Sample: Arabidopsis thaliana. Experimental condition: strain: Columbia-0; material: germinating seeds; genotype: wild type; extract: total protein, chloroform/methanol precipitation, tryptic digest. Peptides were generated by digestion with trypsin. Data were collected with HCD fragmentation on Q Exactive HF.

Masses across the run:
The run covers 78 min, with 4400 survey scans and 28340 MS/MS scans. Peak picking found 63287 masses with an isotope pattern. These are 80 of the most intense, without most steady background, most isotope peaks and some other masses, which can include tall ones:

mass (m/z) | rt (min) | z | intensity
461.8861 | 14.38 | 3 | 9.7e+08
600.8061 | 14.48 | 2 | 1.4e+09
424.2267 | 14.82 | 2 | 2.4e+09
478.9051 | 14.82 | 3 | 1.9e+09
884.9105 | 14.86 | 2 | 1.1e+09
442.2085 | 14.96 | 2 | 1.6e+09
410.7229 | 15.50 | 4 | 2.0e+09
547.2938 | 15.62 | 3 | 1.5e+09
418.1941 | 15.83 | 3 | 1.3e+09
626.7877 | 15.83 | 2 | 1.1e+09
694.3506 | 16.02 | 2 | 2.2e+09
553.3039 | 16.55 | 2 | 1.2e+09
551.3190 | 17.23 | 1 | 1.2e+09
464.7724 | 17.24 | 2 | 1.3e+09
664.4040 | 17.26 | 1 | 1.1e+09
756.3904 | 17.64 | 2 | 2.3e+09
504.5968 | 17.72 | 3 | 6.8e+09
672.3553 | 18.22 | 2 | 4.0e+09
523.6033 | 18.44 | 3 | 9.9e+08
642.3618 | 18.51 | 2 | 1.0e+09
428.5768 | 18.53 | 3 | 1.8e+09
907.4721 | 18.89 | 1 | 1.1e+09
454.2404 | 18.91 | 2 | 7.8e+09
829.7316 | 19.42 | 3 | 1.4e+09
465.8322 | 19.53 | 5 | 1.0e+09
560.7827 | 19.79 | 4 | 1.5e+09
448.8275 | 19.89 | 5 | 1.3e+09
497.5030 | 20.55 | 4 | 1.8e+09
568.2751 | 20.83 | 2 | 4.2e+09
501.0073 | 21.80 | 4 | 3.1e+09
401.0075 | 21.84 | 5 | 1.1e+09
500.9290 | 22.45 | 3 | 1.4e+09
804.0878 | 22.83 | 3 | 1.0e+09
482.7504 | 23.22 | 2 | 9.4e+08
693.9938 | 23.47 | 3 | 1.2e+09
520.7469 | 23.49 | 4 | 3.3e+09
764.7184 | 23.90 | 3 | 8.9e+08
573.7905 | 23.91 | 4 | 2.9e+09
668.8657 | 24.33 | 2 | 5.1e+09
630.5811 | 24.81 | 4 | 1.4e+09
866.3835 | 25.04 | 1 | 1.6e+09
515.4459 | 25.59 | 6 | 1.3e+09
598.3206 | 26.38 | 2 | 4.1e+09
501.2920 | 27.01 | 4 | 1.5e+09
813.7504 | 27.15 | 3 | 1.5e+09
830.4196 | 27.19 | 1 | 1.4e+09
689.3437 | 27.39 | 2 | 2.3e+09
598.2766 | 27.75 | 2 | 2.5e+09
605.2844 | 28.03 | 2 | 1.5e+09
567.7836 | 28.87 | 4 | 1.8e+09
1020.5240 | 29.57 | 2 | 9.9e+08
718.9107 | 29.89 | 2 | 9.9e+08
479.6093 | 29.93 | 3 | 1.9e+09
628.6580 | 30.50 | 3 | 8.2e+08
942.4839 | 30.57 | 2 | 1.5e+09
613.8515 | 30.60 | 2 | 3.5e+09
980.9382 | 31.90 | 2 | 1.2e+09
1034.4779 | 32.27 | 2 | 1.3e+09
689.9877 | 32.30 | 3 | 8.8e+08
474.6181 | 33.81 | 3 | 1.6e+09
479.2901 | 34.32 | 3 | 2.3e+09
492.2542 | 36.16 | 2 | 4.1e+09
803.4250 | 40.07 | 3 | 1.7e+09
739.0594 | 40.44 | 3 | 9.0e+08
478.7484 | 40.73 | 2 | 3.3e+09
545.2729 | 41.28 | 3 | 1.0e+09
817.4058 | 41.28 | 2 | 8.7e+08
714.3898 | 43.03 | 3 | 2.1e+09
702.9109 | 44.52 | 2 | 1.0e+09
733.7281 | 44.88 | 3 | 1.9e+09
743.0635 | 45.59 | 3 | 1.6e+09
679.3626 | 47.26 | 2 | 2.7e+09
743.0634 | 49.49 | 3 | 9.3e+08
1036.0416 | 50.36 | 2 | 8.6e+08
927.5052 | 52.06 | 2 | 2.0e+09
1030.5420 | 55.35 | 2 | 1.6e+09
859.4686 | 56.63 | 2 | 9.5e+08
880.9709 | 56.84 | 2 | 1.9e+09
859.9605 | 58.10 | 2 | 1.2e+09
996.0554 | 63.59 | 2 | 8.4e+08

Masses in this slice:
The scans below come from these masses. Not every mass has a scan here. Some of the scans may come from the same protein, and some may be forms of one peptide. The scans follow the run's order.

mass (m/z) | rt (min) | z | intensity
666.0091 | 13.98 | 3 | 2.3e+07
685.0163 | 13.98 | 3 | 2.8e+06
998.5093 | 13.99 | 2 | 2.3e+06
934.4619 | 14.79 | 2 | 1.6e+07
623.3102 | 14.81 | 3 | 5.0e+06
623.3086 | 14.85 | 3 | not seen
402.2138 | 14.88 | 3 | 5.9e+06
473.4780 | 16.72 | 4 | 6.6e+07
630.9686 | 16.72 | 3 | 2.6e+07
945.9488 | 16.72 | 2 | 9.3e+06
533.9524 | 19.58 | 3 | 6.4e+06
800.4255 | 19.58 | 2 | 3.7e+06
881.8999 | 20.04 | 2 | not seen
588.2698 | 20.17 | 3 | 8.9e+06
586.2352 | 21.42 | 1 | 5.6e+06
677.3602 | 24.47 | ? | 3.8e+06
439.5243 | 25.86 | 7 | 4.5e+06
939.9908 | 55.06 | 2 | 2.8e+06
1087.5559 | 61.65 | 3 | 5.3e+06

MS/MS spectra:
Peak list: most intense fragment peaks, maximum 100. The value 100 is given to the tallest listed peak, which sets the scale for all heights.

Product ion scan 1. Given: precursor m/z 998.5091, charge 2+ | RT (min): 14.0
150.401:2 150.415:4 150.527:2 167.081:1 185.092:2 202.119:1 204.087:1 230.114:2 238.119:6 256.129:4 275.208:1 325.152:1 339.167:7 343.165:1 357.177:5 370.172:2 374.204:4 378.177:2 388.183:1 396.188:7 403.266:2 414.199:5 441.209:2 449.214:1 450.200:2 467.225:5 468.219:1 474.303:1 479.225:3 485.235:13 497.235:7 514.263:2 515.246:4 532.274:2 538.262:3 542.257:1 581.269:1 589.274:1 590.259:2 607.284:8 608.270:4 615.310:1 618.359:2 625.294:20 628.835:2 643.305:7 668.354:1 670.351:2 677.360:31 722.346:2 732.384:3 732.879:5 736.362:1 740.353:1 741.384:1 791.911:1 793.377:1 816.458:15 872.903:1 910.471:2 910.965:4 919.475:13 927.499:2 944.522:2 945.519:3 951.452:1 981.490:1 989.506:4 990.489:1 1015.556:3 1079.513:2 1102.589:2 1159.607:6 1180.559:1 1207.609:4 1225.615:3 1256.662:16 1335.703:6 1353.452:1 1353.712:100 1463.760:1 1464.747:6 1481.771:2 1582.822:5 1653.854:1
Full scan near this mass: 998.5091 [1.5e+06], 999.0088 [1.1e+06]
Best match: GTPSATQPPGSAQPTGSAGAKK
Estimated probability: 99%
Annotation: {"275.208": "y2 +KK", "403.266": "y4 +GA", "474.303": "y5 +A", "618.359": "y7 +GS", "816.458": "y9 +PT", "944.522": "y10 +Q", "1015.556": "y11 +A", "1102.589": "y12 +S", "1159.607": "y13 +G", "1256.662": "y14 +P", "628.835": "y14(2+)", "1353.712": "y15 +P", "677.360": "y15(2+)", "1481.771": "y16 +Q", "741.384": "y16(2+)", "1582.822": "y17 +T", "791.911": "y17(2+)", "1653.854": "y18 +A", "919.475": "y20(2+) +PS", "256.129": "b3 +GTP", "343.165": "b4 +S", "414.199": "b5 +A", "515.246": "b6 +T", "643.305": "b7 +Q", "740.353": "b8 +P", "1180.559": "b13", "1335.703": "y15-H2O", "668.354": "y15-H2O(2+)", "1463.760": "y16-H2O", "1464.747": "y16-NH3", "732.384": "y16-H2O(2+)", "732.879": "y16-NH3(2+)", "910.471": "y20-H2O(2+)", "910.965": "y20-NH3(2+)", "238.119": "b3-H2O", "325.152": "b4-H2O", "396.188": "b5-H2O", "497.235": "b6-H2O", "625.294": "b7-H2O", "722.346": "b8-H2O", "615.310": "a7", "989.506": "parent-H2O(2+)", "167.081": "internal PS-H2O", "185.092": "internal PS", "202.119": "internal TQ-CO", "230.114": "internal TQ", "339.167": "internal PPGS", "357.177": "internal TPSA", "388.183": "internal SATQ", "441.209": "internal PGSAQ", "485.235": "internal PSATQ", "538.262": "internal PPGSAQ"}

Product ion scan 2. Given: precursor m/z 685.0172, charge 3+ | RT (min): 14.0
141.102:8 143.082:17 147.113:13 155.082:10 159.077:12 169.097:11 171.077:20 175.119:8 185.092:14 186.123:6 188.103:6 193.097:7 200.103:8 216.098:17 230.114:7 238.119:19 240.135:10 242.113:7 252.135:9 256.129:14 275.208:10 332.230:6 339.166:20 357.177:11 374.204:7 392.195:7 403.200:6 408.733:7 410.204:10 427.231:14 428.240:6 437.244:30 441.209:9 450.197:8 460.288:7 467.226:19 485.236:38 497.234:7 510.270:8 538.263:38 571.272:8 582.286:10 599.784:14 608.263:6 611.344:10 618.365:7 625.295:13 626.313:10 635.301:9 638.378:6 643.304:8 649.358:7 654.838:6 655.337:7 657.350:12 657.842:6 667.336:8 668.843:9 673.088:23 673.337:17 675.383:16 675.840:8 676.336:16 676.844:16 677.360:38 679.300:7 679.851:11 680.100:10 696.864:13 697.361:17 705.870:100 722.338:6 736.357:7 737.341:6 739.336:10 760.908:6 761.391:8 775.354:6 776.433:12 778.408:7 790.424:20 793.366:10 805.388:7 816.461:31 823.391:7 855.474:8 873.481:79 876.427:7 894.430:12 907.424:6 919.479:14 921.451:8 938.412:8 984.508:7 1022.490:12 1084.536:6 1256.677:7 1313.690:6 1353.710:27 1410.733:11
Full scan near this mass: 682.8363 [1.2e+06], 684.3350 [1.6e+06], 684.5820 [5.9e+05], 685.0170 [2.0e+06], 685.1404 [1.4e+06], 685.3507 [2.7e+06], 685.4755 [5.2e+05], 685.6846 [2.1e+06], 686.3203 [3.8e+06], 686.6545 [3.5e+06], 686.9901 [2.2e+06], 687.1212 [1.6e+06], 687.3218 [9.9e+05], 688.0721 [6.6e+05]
Relative to scan 1, the neutral mass is about 57.03 Da heavier. Recurring here: scan 1's b3 and b7. Moved by the same mass: scan 1's y2 to 332.230, y4 to 460.288, y7 to 675.383, y9 to 873.481, y14 to 1313.690.
Best match: GTPSATQPPGSAQPTGSAGAK(cam)K
Estimated probability: 70%
Runners-up: none of these, 30%
Annotation: {"147.113": "y1 +K", "332.230": "y2 +K(cam)", "460.288": "y4 +GA", "618.365": "y6 +SA", "675.383": "y7 +G", "776.433": "y8 +T", "873.481": "y9 +P", "437.244": "y9(2+)", "1313.690": "y14", "657.350": "y14(2+)", "1410.733": "y15 +P", "705.870": "y15(2+)", "159.077": "b2 +GT", "256.129": "b3 +P", "643.304": "b7", "894.430": "b10 +PPG", "855.474": "y9-H2O", "428.240": "y9-H2O(2+)", "984.508": "y10-NH3", "696.864": "y15-H2O(2+)", "697.361": "y15-NH3(2+)", "761.391": "y16-NH3(2+)", "238.119": "b3-H2O", "497.234": "b6-H2O", "625.295": "b7-H2O", "876.427": "b10-H2O", "200.103": "internal AGA", "216.098": "internal GSA", "242.113": "internal PGS", "252.135": "internal PPG", "339.166": "internal PPGS", "357.177": "internal TPSA", "410.204": "internal PPGSA", "441.209": "internal PGSAQ", "485.236": "internal PSATQ", "538.263": "internal PPGSAQ", "582.286": "internal PSATQP"}

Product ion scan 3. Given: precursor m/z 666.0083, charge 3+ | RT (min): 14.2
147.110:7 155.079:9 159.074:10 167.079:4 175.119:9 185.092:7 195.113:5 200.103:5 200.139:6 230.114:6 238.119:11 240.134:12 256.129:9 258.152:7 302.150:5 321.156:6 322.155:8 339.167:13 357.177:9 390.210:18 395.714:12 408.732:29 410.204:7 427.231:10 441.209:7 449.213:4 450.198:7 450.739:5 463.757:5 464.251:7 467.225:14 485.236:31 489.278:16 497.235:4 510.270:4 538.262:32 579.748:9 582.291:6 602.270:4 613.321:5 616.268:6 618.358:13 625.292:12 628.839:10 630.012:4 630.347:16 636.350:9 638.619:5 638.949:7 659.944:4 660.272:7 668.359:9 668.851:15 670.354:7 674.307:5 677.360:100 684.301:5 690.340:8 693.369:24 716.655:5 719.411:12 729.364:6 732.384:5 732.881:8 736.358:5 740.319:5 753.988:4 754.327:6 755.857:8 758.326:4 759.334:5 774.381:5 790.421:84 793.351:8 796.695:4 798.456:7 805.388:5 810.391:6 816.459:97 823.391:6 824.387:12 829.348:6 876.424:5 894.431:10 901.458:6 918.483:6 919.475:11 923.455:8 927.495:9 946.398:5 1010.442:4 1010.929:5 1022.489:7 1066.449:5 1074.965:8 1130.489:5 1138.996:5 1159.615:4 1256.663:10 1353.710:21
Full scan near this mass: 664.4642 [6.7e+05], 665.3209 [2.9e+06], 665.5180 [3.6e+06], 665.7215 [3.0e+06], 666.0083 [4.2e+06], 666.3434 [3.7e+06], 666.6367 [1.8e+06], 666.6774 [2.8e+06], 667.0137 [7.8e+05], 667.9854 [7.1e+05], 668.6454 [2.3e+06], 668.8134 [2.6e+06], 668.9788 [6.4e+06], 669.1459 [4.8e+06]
The same neutral mass as scan 1, at another charge and at about the same time. The peaks in common include that scan's y7, y9, y13, y14, y14(2+), y15, y15(2+) and y20(2+).
Best match: GTPSATQPPGSAQPTGSAGAKK
Estimated probability: 90%
Annotation: {"147.110": "y1 +K", "618.358": "y7", "719.411": "y8 +T", "816.459": "y9 +P", "408.732": "y9(2+)", "1159.615": "y13", "1256.663": "y14 +P", "628.839": "y14(2+)", "1353.710": "y15 +P", "677.360": "y15(2+)", "919.475": "y20(2+)", "613.321": "y20(3+)", "159.074": "b2 +GT", "256.129": "b3 +P", "894.431": "b10", "798.456": "y9-H2O", "927.495": "y10-NH3", "463.757": "y10-H2O(2+)", "464.251": "y10-NH3(2+)", "668.359": "y15-H2O(2+)", "668.851": "y15-NH3(2+)", "732.384": "y16-H2O(2+)", "732.881": "y16-NH3(2+)", "238.119": "b3-H2O", "497.235": "b6-H2O", "625.292": "b7-H2O", "876.424": "b10-H2O", "185.092": "internal PS", "195.113": "internal PP", "200.103": "internal AQ", "200.139": "internal AK", "230.114": "internal TQ", "339.167": "internal PPGS", "357.177": "internal TPSA", "410.204": "internal PPGSA", "441.209": "internal PGSAQ", "485.236": "internal PSATQ", "538.262": "internal PPGSAQ", "582.291": "internal PSATQP"}

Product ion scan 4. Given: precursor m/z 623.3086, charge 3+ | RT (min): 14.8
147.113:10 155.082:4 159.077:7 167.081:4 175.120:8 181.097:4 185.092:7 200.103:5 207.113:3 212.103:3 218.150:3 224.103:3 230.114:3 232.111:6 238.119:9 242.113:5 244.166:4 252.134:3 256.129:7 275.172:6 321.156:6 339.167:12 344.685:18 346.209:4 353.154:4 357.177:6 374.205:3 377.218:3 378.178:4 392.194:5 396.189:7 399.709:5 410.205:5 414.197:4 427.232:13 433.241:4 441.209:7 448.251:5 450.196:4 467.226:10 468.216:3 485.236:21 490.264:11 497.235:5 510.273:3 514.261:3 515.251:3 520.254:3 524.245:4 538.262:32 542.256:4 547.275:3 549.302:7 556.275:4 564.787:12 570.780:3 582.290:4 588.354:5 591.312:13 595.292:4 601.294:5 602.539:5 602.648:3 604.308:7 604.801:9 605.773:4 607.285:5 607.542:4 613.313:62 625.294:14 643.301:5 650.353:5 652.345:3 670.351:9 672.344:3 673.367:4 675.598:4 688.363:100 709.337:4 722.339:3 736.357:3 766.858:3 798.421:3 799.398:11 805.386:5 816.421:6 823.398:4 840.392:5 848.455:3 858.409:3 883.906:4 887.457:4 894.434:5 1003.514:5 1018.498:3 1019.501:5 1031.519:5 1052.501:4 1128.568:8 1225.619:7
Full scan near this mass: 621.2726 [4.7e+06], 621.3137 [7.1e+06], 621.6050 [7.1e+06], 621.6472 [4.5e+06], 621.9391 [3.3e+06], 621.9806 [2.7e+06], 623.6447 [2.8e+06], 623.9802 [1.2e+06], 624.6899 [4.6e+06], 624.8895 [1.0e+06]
Compared with scan 3, this peptide measures about 128.10 Da lighter. Recurring here: scan 3's b2, b3, b10 and y1. Moved by the same mass, divided by the ion's charge: scan 3's y7 to 490.264 (y6 here), y8 to 591.312 (y7 here), y9 to 688.363 (y8 here), y9(2+) to 344.685 (y8(2+) here), y13 to 1031.519 (y12 here).
Best match: GTPSATQPPGSAQPTGSAGAK
Estimated probability: 99%
Annotation: {"147.113": "y1 +K", "218.150": "y2 +A", "275.172": "y3 +G", "346.209": "y4 +A", "433.241": "y5 +S", "490.264": "y6 +G", "591.312": "y7 +T", "688.363": "y8 +P", "344.685": "y8(2+)", "816.421": "y9 +Q", "887.457": "y10 +A", "1031.519": "y12 +GS", "1128.568": "y13 +P", "564.787": "y13(2+)", "1225.619": "y14 +P", "613.313": "y14(2+)", "159.077": "b2 +GT", "256.129": "b3 +P", "414.197": "b5 +SA", "515.251": "b6 +T", "643.301": "b7 +Q", "894.434": "b10 +PPG", "1052.501": "b12 +SA", "670.351": "y8-H2O", "799.398": "y9-NH3", "399.709": "y9-H2O(2+)", "556.275": "y13-NH3(2+)", "604.308": "y14-H2O(2+)", "604.801": "y14-NH3(2+)", "238.119": "b3-H2O", "396.189": "b5-H2O", "497.235": "b6-H2O", "625.294": "b7-H2O", "155.082": "internal PG", "167.081": "internal PS-H2O", "185.092": "internal PS", "200.103": "internal AQ", "212.103": "internal TQ-H2O", "224.103": "internal PGS-H2O", "230.114": "internal TQ", "242.113": "internal PGS", "252.134": "internal PPG", "339.167": "internal PPGS", "357.177": "internal TPSA", "410.205": "internal PPGSA", "441.209": "internal PGSAQ", "485.236": "internal PSATQ", "538.262": "internal PPGSAQ", "582.290": "internal PSATQP"}

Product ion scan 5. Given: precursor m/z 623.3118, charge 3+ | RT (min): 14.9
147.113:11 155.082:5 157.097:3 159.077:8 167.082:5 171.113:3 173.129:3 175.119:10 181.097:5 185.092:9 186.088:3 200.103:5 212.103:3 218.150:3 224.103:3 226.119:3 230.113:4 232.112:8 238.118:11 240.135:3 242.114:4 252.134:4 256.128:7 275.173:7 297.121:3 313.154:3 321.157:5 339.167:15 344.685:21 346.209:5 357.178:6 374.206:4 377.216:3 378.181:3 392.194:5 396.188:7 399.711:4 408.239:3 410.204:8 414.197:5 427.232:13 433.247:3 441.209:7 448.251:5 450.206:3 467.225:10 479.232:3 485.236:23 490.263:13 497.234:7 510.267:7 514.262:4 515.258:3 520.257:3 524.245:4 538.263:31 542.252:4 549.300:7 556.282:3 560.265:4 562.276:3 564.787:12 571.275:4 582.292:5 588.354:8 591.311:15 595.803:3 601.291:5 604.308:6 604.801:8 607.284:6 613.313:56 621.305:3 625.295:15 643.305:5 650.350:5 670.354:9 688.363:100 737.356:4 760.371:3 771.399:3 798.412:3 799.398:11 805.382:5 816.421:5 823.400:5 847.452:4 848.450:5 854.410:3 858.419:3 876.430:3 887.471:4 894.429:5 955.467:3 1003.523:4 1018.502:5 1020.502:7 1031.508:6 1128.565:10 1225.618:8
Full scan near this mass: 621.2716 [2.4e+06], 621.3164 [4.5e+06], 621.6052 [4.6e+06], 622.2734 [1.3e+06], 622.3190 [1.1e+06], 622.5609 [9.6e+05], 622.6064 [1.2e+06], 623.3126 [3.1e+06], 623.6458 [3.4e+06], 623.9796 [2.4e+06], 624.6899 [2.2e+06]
Same precursor as scan 4 and at about the same time. The peaks in common include scan 4's y8, y8(2+), y9, y12, y13, y13(2+), y14 and y14(2+).
Best match: GTPSATQPPGSAQPTGSAGAK
Estimated probability: 99%
Annotation: {"147.113": "y1 +K", "218.150": "y2 +A", "275.173": "y3 +G", "346.209": "y4 +A", "490.263": "y6 +GS", "591.311": "y7 +T", "688.363": "y8 +P", "344.685": "y8(2+)", "816.421": "y9 +Q", "1031.508": "y12 +GSA", "1128.565": "y13 +P", "564.787": "y13(2+)", "1225.618": "y14 +P", "613.313": "y14(2+)", "159.077": "b2 +GT", "256.128": "b3 +P", "414.197": "b5 +SA", "643.305": "b7 +TQ", "894.429": "b10 +PPG", "670.354": "y8-H2O", "798.412": "y9-H2O", "799.398": "y9-NH3", "399.711": "y9-H2O(2+)", "479.232": "y11-NH3(2+)", "604.308": "y14-H2O(2+)", "604.801": "y14-NH3(2+)", "238.118": "b3-H2O", "396.188": "b5-H2O", "497.234": "b6-H2O", "625.295": "b7-H2O", "876.430": "b10-H2O", "155.082": "internal PG", "157.097": "internal PS-CO", "167.082": "internal PS-H2O", "185.092": "internal PS", "200.103": "internal AQ", "212.103": "internal TQ-H2O", "224.103": "internal PGS-H2O", "226.119": "internal QP", "230.113": "internal TQ", "242.114": "internal PGS", "252.134": "internal PPG", "339.167": "internal PPGS", "357.178": "internal TPSA", "410.204": "internal PPGSA", "441.209": "internal PGSAQ", "485.236": "internal PSATQ", "538.263": "internal PPGSAQ", "582.292": "internal PSATQP"}

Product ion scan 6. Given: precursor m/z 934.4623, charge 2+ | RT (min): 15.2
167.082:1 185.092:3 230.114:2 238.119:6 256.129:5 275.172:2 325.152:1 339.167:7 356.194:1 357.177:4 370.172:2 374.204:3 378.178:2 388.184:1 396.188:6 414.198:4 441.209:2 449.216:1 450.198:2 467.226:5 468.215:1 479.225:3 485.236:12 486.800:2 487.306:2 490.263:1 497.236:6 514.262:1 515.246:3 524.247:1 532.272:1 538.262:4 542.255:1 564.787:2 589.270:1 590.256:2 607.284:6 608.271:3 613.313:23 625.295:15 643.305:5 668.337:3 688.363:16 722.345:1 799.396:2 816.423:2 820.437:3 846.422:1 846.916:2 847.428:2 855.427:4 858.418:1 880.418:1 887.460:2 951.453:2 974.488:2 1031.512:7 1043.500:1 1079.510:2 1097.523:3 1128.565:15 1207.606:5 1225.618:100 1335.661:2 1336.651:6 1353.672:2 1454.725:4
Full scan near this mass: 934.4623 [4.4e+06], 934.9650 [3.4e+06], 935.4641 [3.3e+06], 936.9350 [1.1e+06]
Same neutral mass as scan 5, in a different charge state and at about the same time. Shared peaks include that scan's y6, y8, y9, y12, y13, y13(2+), y14 and y14(2+).
Best match: GTPSATQPPGSAQPTGSAGAK
Estimated probability: 99%
Annotation: {"275.172": "y3 +GAK", "490.263": "y6 +GSA", "688.363": "y8 +PT", "816.423": "y9 +Q", "887.460": "y10 +A", "974.488": "y11 +S", "1031.512": "y12 +G", "1128.565": "y13 +P", "564.787": "y13(2+)", "1225.618": "y14 +P", "613.313": "y14(2+)", "1353.672": "y15 +Q", "1454.725": "y16 +T", "855.427": "y19(2+) +PSA", "256.129": "b3 +GTP", "414.198": "b5 +SA", "515.246": "b6 +T", "643.305": "b7 +Q", "799.396": "y9-NH3", "1207.606": "y14-H2O", "1335.661": "y15-H2O", "1336.651": "y15-NH3", "668.337": "y15-H2O(2+)", "846.422": "y19-H2O(2+)", "846.916": "y19-NH3(2+)", "238.119": "b3-H2O", "325.152": "b4-H2O", "396.188": "b5-H2O", "497.236": "b6-H2O", "625.295": "b7-H2O", "722.345": "b8-H2O", "167.082": "internal PS-H2O", "185.092": "internal PS", "230.114": "internal TQ", "339.167": "internal PPGS", "357.177": "internal TPSA", "388.184": "internal SATQ", "441.209": "internal PGSAQ", "485.236": "internal PSATQ", "538.262": "internal PPGSAQ"}

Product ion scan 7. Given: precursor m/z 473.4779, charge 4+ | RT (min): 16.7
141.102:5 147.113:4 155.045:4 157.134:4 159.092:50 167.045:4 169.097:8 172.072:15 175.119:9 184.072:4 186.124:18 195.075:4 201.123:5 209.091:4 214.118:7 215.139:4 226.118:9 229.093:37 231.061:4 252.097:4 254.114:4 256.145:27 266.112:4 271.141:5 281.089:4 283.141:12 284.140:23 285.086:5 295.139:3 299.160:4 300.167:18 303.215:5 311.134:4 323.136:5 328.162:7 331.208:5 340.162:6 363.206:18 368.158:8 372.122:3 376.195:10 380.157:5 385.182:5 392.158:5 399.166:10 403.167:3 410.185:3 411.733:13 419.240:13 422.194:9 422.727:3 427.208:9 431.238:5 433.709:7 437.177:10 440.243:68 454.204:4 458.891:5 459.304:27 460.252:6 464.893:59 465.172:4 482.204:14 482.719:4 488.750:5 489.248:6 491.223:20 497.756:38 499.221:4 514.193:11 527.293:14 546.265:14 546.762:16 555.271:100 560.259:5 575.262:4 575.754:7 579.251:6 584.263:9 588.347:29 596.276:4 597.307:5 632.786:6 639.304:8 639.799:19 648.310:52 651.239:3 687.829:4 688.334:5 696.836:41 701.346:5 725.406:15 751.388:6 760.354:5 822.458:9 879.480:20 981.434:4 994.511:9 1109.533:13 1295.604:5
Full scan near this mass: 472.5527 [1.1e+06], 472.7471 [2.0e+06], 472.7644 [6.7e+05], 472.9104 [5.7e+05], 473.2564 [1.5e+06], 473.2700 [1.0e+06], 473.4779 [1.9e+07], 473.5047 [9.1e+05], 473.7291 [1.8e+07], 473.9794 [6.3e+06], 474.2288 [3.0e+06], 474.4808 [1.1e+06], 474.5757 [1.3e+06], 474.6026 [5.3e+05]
Best match: GGNVGNPWDDGPHEGVRK
Estimated probability: 99%
Annotation: {"147.113": "y1 +K", "303.215": "y2 +R", "459.304": "y4 +GV", "588.347": "y5 +E", "725.406": "y6 +H", "363.206": "y6(2+)", "822.458": "y7 +P", "411.733": "y7(2+)", "879.480": "y8 +G", "440.243": "y8(2+)", "994.511": "y9 +D", "497.756": "y9(2+)", "1109.533": "y10 +D", "555.271": "y10(2+)", "1295.604": "y11 +W", "648.310": "y11(2+)", "696.836": "y12(2+) +P", "464.893": "y12(3+)", "229.093": "b3 +GGN", "328.162": "b4 +V", "385.182": "b5 +G", "499.221": "b6 +N", "596.276": "b7 +P", "431.238": "y8-H2O(2+)", "488.750": "y9-H2O(2+)", "489.248": "y9-NH3(2+)", "546.265": "y10-H2O(2+)", "546.762": "y10-NH3(2+)", "639.304": "y11-H2O(2+)", "639.799": "y11-NH3(2+)", "687.829": "y12-H2O(2+)", "311.134": "b4-NH3", "368.158": "b5-NH3", "482.204": "b6-NH3", "579.251": "b7-NH3", "300.167": "a4", "172.072": "internal GN", "186.124": "internal NV-CO", "214.118": "internal NV", "231.061": "internal DD", "256.145": "internal PW-CO", "271.141": "internal GNV", "284.140": "internal PW", "399.166": "internal PWD", "514.193": "internal PWDD", "159.092": "imm(W)", "688.334": "y12-H2O(2+) iso1"}

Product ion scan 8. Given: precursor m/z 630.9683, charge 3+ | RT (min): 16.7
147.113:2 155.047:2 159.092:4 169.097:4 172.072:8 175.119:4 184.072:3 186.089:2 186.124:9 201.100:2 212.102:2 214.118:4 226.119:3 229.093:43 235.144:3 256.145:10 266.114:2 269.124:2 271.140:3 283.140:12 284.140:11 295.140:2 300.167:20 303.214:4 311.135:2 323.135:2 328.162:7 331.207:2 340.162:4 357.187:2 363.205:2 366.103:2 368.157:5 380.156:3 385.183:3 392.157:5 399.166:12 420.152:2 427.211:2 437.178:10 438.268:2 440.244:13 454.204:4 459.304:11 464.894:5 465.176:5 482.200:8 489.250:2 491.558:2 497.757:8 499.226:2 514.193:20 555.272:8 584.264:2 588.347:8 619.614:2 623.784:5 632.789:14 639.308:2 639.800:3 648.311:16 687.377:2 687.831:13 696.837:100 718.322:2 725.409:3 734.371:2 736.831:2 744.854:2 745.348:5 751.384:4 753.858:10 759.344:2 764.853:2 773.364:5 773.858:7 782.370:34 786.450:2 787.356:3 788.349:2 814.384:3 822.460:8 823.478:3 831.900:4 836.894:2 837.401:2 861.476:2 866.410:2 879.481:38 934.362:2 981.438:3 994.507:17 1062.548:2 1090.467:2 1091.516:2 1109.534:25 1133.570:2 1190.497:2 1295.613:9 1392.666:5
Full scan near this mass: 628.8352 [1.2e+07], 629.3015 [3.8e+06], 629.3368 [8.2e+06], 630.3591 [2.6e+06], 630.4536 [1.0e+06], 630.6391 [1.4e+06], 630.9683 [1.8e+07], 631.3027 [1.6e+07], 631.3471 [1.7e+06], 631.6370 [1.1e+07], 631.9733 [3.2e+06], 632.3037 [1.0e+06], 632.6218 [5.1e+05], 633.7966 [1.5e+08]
Same neutral mass as scan 7, at another charge and at about the same time. The peaks in common include scan 7's y8(2+), y9, y9(2+), y10, y10(2+), y11, y11(2+) and y12(2+).
Best match: GGNVGNPWDDGPHEGVRK
Estimated probability: 99%
Annotation: {"147.113": "y1 +K", "303.214": "y2 +R", "459.304": "y4 +GV", "588.347": "y5 +E", "725.409": "y6 +H", "363.205": "y6(2+)", "822.460": "y7 +P", "879.481": "y8 +G", "440.244": "y8(2+)", "994.507": "y9 +D", "497.757": "y9(2+)", "1109.534": "y10 +D", "555.272": "y10(2+)", "1295.613": "y11 +W", "648.311": "y11(2+)", "1392.666": "y12 +P", "696.837": "y12(2+)", "753.858": "y13(2+) +N", "831.900": "y15(2+) +VG", "229.093": "b3 +GGN", "328.162": "b4 +V", "385.183": "b5 +G", "499.226": "b6 +N", "861.476": "y8-H2O", "1091.516": "y10-H2O", "639.308": "y11-H2O(2+)", "639.800": "y11-NH3(2+)", "687.831": "y12-H2O(2+)", "744.854": "y13-H2O(2+)", "745.348": "y13-NH3(2+)", "773.364": "y14-H2O(2+)", "773.858": "y14-NH3(2+)", "311.135": "b4-NH3", "368.157": "b5-NH3", "482.200": "b6-NH3", "201.100": "a3", "300.167": "a4", "357.187": "a5", "172.072": "internal GN", "186.124": "internal NV-CO", "212.102": "internal NP", "214.118": "internal NV", "256.145": "internal PW-CO", "269.124": "internal GNP", "271.140": "internal GNV", "284.140": "internal PW", "399.166": "internal PWD", "514.193": "internal PWDD", "159.092": "imm(W)"}

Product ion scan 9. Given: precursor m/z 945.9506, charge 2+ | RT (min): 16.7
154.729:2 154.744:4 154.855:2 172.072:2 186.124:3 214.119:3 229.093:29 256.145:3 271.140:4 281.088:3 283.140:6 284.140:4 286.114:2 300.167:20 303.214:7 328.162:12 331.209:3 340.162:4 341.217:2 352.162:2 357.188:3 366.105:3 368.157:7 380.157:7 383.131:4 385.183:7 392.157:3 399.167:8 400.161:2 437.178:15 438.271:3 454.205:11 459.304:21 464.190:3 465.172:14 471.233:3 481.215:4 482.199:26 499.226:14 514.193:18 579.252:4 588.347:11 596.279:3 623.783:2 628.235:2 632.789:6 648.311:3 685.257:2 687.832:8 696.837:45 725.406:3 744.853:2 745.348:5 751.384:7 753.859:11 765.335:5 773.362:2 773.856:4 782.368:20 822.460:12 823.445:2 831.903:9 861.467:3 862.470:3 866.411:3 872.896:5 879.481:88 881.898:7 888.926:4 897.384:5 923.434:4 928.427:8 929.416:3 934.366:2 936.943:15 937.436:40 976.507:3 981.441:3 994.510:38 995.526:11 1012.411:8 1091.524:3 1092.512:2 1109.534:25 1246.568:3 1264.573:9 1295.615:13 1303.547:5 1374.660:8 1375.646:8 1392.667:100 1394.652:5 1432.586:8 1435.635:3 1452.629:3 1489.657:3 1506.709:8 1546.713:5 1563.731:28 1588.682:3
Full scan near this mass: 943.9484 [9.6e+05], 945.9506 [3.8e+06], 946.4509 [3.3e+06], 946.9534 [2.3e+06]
The same neutral mass as scan 8, at another charge and at about the same time. Recurring here: that scan's y9, y10, y11, y11(2+), y12, y12(2+), y13(2+) and y15(2+).
Best match: GGNVGNPWDDGPHEGVRK
Estimated probability: 99%
Annotation: {"303.214": "y2 +RK", "459.304": "y4 +GV", "588.347": "y5 +E", "725.406": "y6 +H", "822.460": "y7 +P", "879.481": "y8 +G", "994.510": "y9 +D", "1109.534": "y10 +D", "1295.615": "y11 +W", "648.311": "y11(2+)", "1392.667": "y12 +P", "696.837": "y12(2+)", "1506.709": "y13 +N", "753.859": "y13(2+)", "1563.731": "y14 +G", "831.903": "y15(2+) +V", "888.926": "y16(2+) +N", "229.093": "b3 +GGN", "328.162": "b4 +V", "385.183": "b5 +G", "499.226": "b6 +N", "596.279": "b7 +P", "897.384": "b9 +WD", "1012.411": "b10 +D", "1303.547": "b13 +GPH", "1432.586": "b14 +E", "1588.682": "b16 +GV", "872.896": "b17(2+) +R", "861.467": "y8-H2O", "1091.524": "y10-H2O", "1092.512": "y10-NH3", "1374.660": "y12-H2O", "1375.646": "y12-NH3", "687.832": "y12-H2O(2+)", "744.853": "y13-H2O(2+)", "745.348": "y13-NH3(2+)", "1546.713": "y14-NH3", "773.362": "y14-H2O(2+)", "773.856": "y14-NH3(2+)", "368.157": "b5-NH3", "481.215": "b6-H2O", "482.199": "b6-NH3", "579.252": "b7-NH3", "765.335": "b8-NH3", "300.167": "a4", "357.188": "a5", "471.233": "a6", "936.943": "parent-H2O(2+)", "937.436": "parent-NH3(2+)", "172.072": "internal GN", "186.124": "internal NV-CO", "214.119": "internal NV", "256.145": "internal PW-CO", "271.140": "internal GNV", "284.140": "internal PW", "399.167": "internal PWD", "514.193": "internal PWDD", "862.470": "y8-H2O iso1"}

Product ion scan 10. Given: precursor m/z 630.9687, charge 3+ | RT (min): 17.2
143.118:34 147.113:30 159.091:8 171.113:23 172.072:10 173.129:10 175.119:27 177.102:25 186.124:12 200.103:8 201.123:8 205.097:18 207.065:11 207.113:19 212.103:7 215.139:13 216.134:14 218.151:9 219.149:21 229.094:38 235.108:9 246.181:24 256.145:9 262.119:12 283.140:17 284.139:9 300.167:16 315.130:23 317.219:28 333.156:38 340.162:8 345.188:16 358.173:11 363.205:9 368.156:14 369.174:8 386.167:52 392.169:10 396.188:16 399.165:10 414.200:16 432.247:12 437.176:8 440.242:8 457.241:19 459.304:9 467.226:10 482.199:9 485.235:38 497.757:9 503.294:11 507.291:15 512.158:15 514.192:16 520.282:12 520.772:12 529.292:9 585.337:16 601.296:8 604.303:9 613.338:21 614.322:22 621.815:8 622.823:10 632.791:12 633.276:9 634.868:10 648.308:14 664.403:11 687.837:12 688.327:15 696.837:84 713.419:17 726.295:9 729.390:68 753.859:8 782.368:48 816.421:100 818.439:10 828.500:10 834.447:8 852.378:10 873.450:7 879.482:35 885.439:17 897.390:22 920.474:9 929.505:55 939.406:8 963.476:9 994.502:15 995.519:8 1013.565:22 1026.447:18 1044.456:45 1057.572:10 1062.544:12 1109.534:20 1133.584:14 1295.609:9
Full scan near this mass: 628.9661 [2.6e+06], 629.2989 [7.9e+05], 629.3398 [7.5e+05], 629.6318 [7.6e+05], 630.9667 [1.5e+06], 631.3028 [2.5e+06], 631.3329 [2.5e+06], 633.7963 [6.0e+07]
Same precursor as scan 8. Shared peaks include that scan's y8(2+), y9, y9(2+), y10, y11, y11(2+), y12(2+) and y13(2+).
Best match: GGNVGNPWDDGPHEGVRK
Estimated probability: 99%
Annotation: {"147.113": "y1 +K", "459.304": "y4 +GVR", "363.205": "y6(2+) +HE", "879.482": "y8 +GP", "440.242": "y8(2+)", "994.502": "y9 +D", "497.757": "y9(2+)", "1109.534": "y10 +D", "1295.609": "y11 +W", "648.308": "y11(2+)", "696.837": "y12(2+) +P", "753.859": "y13(2+) +N", "229.094": "b3 +GGN", "782.368": "b8", "897.390": "b9 +D", "687.837": "y12-H2O(2+)", "688.327": "y12-NH3(2+)", "368.156": "b5-NH3", "482.199": "b6-NH3", "399.165": "internal PWD", "514.192": "internal PWDD", "159.091": "imm(W)"}

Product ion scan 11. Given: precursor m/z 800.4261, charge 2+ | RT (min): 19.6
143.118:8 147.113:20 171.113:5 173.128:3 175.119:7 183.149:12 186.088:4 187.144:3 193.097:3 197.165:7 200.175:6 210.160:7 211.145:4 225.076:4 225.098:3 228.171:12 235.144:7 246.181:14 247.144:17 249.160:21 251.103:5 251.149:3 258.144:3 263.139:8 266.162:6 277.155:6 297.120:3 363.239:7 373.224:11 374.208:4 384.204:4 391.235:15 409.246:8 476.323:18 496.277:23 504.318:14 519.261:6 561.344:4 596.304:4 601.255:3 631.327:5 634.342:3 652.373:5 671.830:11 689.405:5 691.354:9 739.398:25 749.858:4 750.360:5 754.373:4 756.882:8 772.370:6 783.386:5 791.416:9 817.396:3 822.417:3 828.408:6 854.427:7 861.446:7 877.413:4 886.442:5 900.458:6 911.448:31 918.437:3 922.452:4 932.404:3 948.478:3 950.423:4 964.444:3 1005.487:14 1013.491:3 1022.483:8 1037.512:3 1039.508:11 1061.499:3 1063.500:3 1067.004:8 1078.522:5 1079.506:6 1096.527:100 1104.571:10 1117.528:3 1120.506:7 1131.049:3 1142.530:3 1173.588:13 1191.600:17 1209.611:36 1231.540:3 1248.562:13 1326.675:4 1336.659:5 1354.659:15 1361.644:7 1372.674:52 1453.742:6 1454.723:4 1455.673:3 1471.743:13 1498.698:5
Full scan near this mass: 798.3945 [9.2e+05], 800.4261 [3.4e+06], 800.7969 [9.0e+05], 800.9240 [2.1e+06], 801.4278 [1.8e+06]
Best match: KVYIGQGDSGVSYVK
Estimated probability: 99%
Annotation: {"147.113": "y1 +K", "246.181": "y2 +V", "409.246": "y3 +Y", "496.277": "y4 +S", "652.373": "y6 +GV", "739.398": "y7 +S", "854.427": "y8 +D", "911.448": "y9 +G", "1039.508": "y10 +Q", "1096.527": "y11 +G", "1209.611": "y12 +I", "1372.674": "y13 +Y", "1471.743": "y14 +V", "228.171": "b2 +KV", "391.235": "b3 +Y", "504.318": "b4 +I", "561.344": "b5 +G", "689.405": "b6 +Q", "861.446": "b8 +GD", "948.478": "b9 +S", "1104.571": "b11 +GV", "1191.600": "b12 +S", "596.304": "b12(2+)", "1354.659": "b13 +Y", "1453.742": "b14 +V", "1022.483": "y10-NH3", "1078.522": "y11-H2O", "1079.506": "y11-NH3", "1454.723": "y14-NH3", "210.160": "b2-H2O", "211.145": "b2-NH3", "373.224": "b3-H2O", "374.208": "b3-NH3", "1173.588": "b12-H2O", "1336.659": "b13-H2O", "200.175": "a2", "363.239": "a3", "476.323": "a4", "1326.675": "a13", "791.416": "parent-H2O(2+)", "143.118": "internal IG-CO", "171.113": "internal IG", "186.088": "internal GQ", "235.144": "internal VY-CO", "249.160": "internal YI-CO", "251.103": "internal SY", "263.139": "internal VY", "277.155": "internal YI"}

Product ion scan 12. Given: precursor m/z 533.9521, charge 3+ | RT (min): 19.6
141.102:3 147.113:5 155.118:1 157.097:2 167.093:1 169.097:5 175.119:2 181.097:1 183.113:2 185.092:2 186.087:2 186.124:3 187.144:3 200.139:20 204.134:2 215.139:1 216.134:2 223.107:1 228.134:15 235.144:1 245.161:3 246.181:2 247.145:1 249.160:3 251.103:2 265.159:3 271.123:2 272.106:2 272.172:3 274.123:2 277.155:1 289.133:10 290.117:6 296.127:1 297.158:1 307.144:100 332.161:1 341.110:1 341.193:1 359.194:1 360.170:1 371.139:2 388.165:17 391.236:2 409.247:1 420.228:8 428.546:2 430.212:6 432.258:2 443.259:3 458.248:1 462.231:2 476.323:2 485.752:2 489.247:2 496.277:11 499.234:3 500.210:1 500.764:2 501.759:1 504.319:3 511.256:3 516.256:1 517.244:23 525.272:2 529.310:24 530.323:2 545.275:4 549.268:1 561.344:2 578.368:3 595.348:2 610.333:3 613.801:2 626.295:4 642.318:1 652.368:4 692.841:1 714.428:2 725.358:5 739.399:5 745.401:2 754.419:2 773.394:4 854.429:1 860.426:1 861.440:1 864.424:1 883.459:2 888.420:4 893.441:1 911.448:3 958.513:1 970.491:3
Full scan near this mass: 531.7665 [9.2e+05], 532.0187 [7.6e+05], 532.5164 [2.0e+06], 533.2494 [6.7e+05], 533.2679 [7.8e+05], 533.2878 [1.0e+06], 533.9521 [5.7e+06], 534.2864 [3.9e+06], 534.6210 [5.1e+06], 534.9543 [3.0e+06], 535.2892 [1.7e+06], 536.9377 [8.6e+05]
The same neutral mass as scan 11, in a different charge state and at about the same time. Recurring here: that scan's y1, y2, y3, y4, y6, y7, y8 and y9.
Best match: KVYIGQGDSGVSYVK
Estimated probability: 90%
Annotation: {"147.113": "y1 +K", "246.181": "y2 +V", "409.247": "y3 +Y", "496.277": "y4 +S", "595.348": "y5 +V", "652.368": "y6 +G", "739.399": "y7 +S", "854.429": "y8 +D", "911.448": "y9 +G", "391.236": "b3 +KVY", "504.319": "b4 +I", "561.344": "b5 +G", "861.440": "b8 +QGD", "893.441": "y9-H2O", "511.256": "y10-H2O(2+)", "272.172": "b5-H2O(2+)", "476.323": "a4"}

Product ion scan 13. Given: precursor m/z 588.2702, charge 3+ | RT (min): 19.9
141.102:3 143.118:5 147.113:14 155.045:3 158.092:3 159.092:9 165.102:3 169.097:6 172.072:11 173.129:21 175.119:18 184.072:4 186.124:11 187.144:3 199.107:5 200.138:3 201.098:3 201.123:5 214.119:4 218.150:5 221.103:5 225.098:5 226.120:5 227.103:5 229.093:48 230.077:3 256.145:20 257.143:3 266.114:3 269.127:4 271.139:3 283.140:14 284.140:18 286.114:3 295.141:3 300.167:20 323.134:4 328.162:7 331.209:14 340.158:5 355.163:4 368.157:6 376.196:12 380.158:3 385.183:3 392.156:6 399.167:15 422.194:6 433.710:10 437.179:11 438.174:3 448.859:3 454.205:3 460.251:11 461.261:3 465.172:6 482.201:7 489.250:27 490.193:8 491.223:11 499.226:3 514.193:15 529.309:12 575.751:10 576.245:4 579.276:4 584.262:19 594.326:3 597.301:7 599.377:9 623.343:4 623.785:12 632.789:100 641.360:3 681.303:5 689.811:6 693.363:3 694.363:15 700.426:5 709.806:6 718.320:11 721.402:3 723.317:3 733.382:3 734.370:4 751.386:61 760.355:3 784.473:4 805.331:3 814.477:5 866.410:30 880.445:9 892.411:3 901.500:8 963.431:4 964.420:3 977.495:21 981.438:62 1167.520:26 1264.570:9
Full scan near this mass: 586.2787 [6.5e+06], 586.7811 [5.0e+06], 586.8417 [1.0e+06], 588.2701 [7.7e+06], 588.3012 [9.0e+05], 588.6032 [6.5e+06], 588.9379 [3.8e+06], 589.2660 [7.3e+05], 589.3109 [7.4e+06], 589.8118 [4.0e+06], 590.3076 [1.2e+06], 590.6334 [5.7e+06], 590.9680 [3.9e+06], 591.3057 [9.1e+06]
Compared with scan 7, the neutral mass is about 128.09 Da lighter. Recurring here: scan 7's b3, b4, b5 and b6. Shifted by that mass: that scan's y2 to 175.119 (y1 here), y4 to 331.209 (y3 here), y5 to 460.251 (y4 here), y7 to 694.363 (y6 here), y8 to 751.386 (y7 here).
Best match: GGNVGNPWDDGPHEGVR
Estimated probability: 99%
Annotation: {"175.119": "y1 +R", "331.209": "y3 +GV", "460.251": "y4 +E", "694.363": "y6 +PH", "751.386": "y7 +G", "376.196": "y7(2+)", "866.410": "y8 +D", "433.710": "y8(2+)", "981.438": "y9 +D", "491.223": "y9(2+)", "1167.520": "y10 +W", "584.262": "y10(2+)", "1264.570": "y11 +P", "632.789": "y11(2+)", "689.811": "y12(2+) +N", "718.320": "y13(2+) +G", "229.093": "b3 +GGN", "328.162": "b4 +V", "385.183": "b5 +G", "499.226": "b6 +N", "158.092": "y1-NH3", "963.431": "y9-H2O", "964.420": "y9-NH3", "575.751": "y10-NH3(2+)", "623.785": "y11-H2O(2+)", "681.303": "y12-NH3(2+)", "709.806": "y13-NH3(2+)", "368.157": "b5-NH3", "482.201": "b6-NH3", "201.098": "a3", "300.167": "a4", "172.072": "internal GN", "186.124": "internal NV-CO", "214.119": "internal NV", "256.145": "internal PW-CO", "269.127": "internal GNP", "271.139": "internal GNV", "284.140": "internal PW", "399.167": "internal PWD", "514.193": "internal PWDD", "159.092": "imm(W)"}

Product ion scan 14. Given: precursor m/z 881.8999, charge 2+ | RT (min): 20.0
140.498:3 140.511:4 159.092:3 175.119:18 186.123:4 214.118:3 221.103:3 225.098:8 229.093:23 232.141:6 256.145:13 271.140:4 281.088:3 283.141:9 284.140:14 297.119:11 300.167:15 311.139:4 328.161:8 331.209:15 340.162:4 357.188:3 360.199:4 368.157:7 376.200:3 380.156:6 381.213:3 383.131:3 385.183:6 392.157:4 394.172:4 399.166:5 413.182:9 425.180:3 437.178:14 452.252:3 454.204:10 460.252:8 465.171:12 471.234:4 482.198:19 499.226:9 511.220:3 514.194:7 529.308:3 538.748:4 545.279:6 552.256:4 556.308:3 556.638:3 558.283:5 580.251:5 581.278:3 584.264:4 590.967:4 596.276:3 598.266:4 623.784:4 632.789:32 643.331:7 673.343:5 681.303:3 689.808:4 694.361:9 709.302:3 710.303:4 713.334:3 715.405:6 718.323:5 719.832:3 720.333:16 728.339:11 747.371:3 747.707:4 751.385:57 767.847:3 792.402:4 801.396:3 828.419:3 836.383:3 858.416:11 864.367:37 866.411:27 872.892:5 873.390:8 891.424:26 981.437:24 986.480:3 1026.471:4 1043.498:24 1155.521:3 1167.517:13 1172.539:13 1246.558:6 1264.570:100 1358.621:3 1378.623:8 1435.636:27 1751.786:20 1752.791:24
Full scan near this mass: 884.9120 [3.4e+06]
Same neutral mass as scan 13, at another charge and at about the same time. Shared peaks include scan 13's y8, y9, y10, y10(2+), y11, y11(2+), y12(2+) and y13(2+).
Best match: GGNVGNPWDDGPHEGVR
Estimated probability: 99%
Annotation: {"175.119": "y1 +R", "331.209": "y3 +GV", "460.252": "y4 +E", "694.361": "y6 +PH", "751.385": "y7 +G", "866.411": "y8 +D", "981.437": "y9 +D", "1167.517": "y10 +W", "584.264": "y10(2+)", "1264.570": "y11 +P", "632.789": "y11(2+)", "1378.623": "y12 +N", "689.808": "y12(2+)", "1435.636": "y13 +G", "718.323": "y13(2+)", "229.093": "b3 +GGN", "328.161": "b4 +V", "385.183": "b5 +G", "499.226": "b6 +N", "596.276": "b7 +P", "1246.558": "y11-H2O", "623.784": "y11-H2O(2+)", "681.303": "y12-NH3(2+)", "311.139": "b4-NH3", "368.157": "b5-NH3", "482.198": "b6-NH3", "300.167": "a4", "357.188": "a5", "471.234": "a6", "872.892": "parent-H2O(2+)", "873.390": "parent-NH3(2+)", "186.123": "internal NV-CO", "214.118": "internal NV", "256.145": "internal PW-CO", "271.140": "internal GNV", "284.140": "internal PW", "399.166": "internal PWD", "514.194": "internal PWDD", "159.092": "imm(W)"}

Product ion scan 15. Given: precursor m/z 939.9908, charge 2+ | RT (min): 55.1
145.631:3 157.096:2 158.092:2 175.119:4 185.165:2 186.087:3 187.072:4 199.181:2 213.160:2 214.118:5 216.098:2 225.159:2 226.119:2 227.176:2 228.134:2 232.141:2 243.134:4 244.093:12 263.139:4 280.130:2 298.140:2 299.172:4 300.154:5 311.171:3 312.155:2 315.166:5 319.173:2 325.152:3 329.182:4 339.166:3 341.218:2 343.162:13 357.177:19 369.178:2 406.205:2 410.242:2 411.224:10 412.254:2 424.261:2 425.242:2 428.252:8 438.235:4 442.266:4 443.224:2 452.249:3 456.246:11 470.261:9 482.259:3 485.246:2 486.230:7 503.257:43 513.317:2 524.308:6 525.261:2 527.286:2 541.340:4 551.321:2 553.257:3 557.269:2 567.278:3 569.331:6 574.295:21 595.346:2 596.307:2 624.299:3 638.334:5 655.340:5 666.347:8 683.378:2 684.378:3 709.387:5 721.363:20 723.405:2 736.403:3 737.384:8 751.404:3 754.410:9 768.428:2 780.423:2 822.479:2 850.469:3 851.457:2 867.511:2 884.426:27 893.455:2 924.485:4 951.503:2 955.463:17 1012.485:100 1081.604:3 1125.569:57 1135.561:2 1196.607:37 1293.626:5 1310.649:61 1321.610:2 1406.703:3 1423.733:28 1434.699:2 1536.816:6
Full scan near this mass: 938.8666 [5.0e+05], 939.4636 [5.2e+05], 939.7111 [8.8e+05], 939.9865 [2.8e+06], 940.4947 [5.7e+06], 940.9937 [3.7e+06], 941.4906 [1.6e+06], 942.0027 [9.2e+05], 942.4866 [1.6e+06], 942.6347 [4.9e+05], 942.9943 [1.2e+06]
Best match: VGGELLNALGAYFAPSSGR
Estimated probability: 99%
Annotation: {"175.119": "y1 +R", "232.141": "y2 +G", "319.173": "y3 +S", "406.205": "y4 +S", "503.257": "y5 +P", "574.295": "y6 +A", "721.363": "y7 +F", "884.426": "y8 +Y", "955.463": "y9 +A", "1012.485": "y10 +G", "1125.569": "y11 +L", "1196.607": "y12 +A", "1310.649": "y13 +N", "1423.733": "y14 +L", "1536.816": "y15 +L", "157.096": "b2 +VG", "214.118": "b3 +G", "343.162": "b4 +E", "456.246": "b5 +L", "569.331": "b6 +L", "683.378": "b7 +N", "754.410": "b8 +A", "158.092": "y1-NH3", "485.246": "y5-H2O", "486.230": "y5-NH3", "557.269": "y6-NH3", "1293.626": "y13-NH3", "1406.703": "y14-NH3", "325.152": "b4-H2O", "438.235": "b5-H2O", "551.321": "b6-H2O", "666.347": "b7-NH3", "736.403": "b8-H2O", "737.384": "b8-NH3", "850.469": "b9-NH3", "315.166": "a4", "428.252": "a5", "186.087": "internal NA", "187.072": "internal GE", "199.181": "internal LL-CO", "227.176": "internal LL", "228.134": "internal LN", "243.134": "internal EL", "244.093": "internal GGE", "299.172": "internal LNA", "300.154": "internal GEL", "341.218": "internal LLN", "357.177": "internal GGEL", "412.254": "internal LLNA", "470.261": "internal ELLN"}

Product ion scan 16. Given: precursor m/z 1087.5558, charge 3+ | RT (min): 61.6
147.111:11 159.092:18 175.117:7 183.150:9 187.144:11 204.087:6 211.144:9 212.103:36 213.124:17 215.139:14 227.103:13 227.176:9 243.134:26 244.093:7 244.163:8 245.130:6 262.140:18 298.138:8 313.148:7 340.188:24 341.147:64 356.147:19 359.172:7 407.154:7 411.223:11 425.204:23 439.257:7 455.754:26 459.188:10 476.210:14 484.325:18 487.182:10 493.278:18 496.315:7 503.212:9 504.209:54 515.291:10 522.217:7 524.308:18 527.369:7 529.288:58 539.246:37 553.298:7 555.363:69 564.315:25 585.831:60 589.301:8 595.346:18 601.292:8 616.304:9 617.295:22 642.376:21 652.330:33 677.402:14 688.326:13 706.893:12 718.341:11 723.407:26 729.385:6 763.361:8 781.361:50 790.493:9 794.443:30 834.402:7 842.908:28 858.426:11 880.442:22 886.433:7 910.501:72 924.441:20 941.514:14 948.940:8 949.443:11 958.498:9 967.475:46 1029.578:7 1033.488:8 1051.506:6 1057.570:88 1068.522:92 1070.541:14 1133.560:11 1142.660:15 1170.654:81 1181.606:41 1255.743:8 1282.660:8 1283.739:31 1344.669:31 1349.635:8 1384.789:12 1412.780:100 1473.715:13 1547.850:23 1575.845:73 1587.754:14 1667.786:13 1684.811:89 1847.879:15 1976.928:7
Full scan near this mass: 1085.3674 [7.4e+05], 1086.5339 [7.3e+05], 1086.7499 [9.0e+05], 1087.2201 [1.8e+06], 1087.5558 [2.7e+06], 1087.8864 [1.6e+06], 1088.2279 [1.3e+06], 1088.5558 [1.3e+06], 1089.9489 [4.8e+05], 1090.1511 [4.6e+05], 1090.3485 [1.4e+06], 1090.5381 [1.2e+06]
Best match: RTLLAPEEFLLEYPNEYITSVELNYDK with an M+1 precursor
Estimated probability: 99%
Annotation: {"147.111": "y1 +K", "262.140": "y2 +D", "425.204": "y3 +Y", "539.246": "y4 +N", "652.330": "y5 +L", "880.442": "y7 +VE", "967.475": "y8 +S", "1068.522": "y9 +T", "1181.606": "y10 +I", "1344.669": "y11 +Y", "1473.715": "y12 +E", "1587.754": "y13 +N", "1684.811": "y14 +P", "842.908": "y14(2+)", "1847.879": "y15 +Y", "924.441": "y15(2+)", "1976.928": "y16 +E", "484.325": "b4", "555.363": "b5 +A", "910.501": "b8 +PEE", "455.754": "b8(2+)", "1057.570": "b9 +F", "529.288": "b9(2+)", "1170.654": "b10 +L", "585.831": "b10(2+)", "1283.739": "b11 +L", "642.376": "b11(2+)", "1412.780": "b12 +E", "706.893": "b12(2+)", "1575.845": "b13 +Y", "958.498": "b16(2+) +PNE", "522.217": "y4-NH3", "763.361": "y6-H2O", "1667.786": "y14-NH3", "834.402": "y14-NH3(2+)", "527.369": "a5", "1029.578": "a9", "1142.660": "a10", "1255.743": "a11", "1384.789": "a12", "1547.850": "a13", "187.144": "internal TL-CO", "212.103": "internal PN", "215.139": "internal TL", "227.103": "internal PE", "227.176": "internal LL", "243.134": "internal LE", "244.093": "internal NE", "298.138": "internal APE", "341.147": "internal PNE", "356.147": "internal PEE", "407.154": "internal NEY", "411.223": "internal LAPE", "503.212": "internal PEEF", "504.209": "internal EYPN", "617.295": "internal PNEYI", "718.341": "internal PNEYIT", "729.385": "internal PEEFLL"}

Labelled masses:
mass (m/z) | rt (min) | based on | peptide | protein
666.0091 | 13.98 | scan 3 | GTPSATQPPGSAQPTGSAGAKK | JAL36
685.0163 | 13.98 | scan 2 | GTPSATQPPGSAQPTGSAGAK(cam)K (uncertain) | JAL36, if the peptide is right
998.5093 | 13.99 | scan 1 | GTPSATQPPGSAQPTGSAGAKK | JAL36
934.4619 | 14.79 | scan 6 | GTPSATQPPGSAQPTGSAGAK | JAL36
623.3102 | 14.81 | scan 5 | GTPSATQPPGSAQPTGSAGAK | JAL36
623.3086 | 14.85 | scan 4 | GTPSATQPPGSAQPTGSAGAK | JAL36
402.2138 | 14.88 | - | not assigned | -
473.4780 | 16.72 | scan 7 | GGNVGNPWDDGPHEGVRK | JAL36
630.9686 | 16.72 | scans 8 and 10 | GGNVGNPWDDGPHEGVRK | JAL36
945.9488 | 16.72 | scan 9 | GGNVGNPWDDGPHEGVRK | JAL36
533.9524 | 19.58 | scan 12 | KVYIGQGDSGVSYVK | JAL36
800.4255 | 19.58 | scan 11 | KVYIGQGDSGVSYVK | JAL36
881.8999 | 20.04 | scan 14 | GGNVGNPWDDGPHEGVR | JAL36
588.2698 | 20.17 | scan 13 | GGNVGNPWDDGPHEGVR | JAL36
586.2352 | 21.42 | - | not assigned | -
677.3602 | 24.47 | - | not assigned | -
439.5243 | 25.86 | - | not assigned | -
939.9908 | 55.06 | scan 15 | VGGELLNALGAYFAPSSGR | JAL36
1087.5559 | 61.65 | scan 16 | RTLLAPEEFLLEYPNEYITSVELNYDK with an M+1 precursor | JAL36

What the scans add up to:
- Scans 1, 3, 4, 5, 6, 7, 8, 9, 10, 11, 12, 13, 14, 15 and 16: 7 peptides of Jacalin-related lectin 36 (JAL36, Q9LIF8). These scans cover residues 275-315, 320-351 and 369-395 of its 460 residues. Scan 2 may belong here too.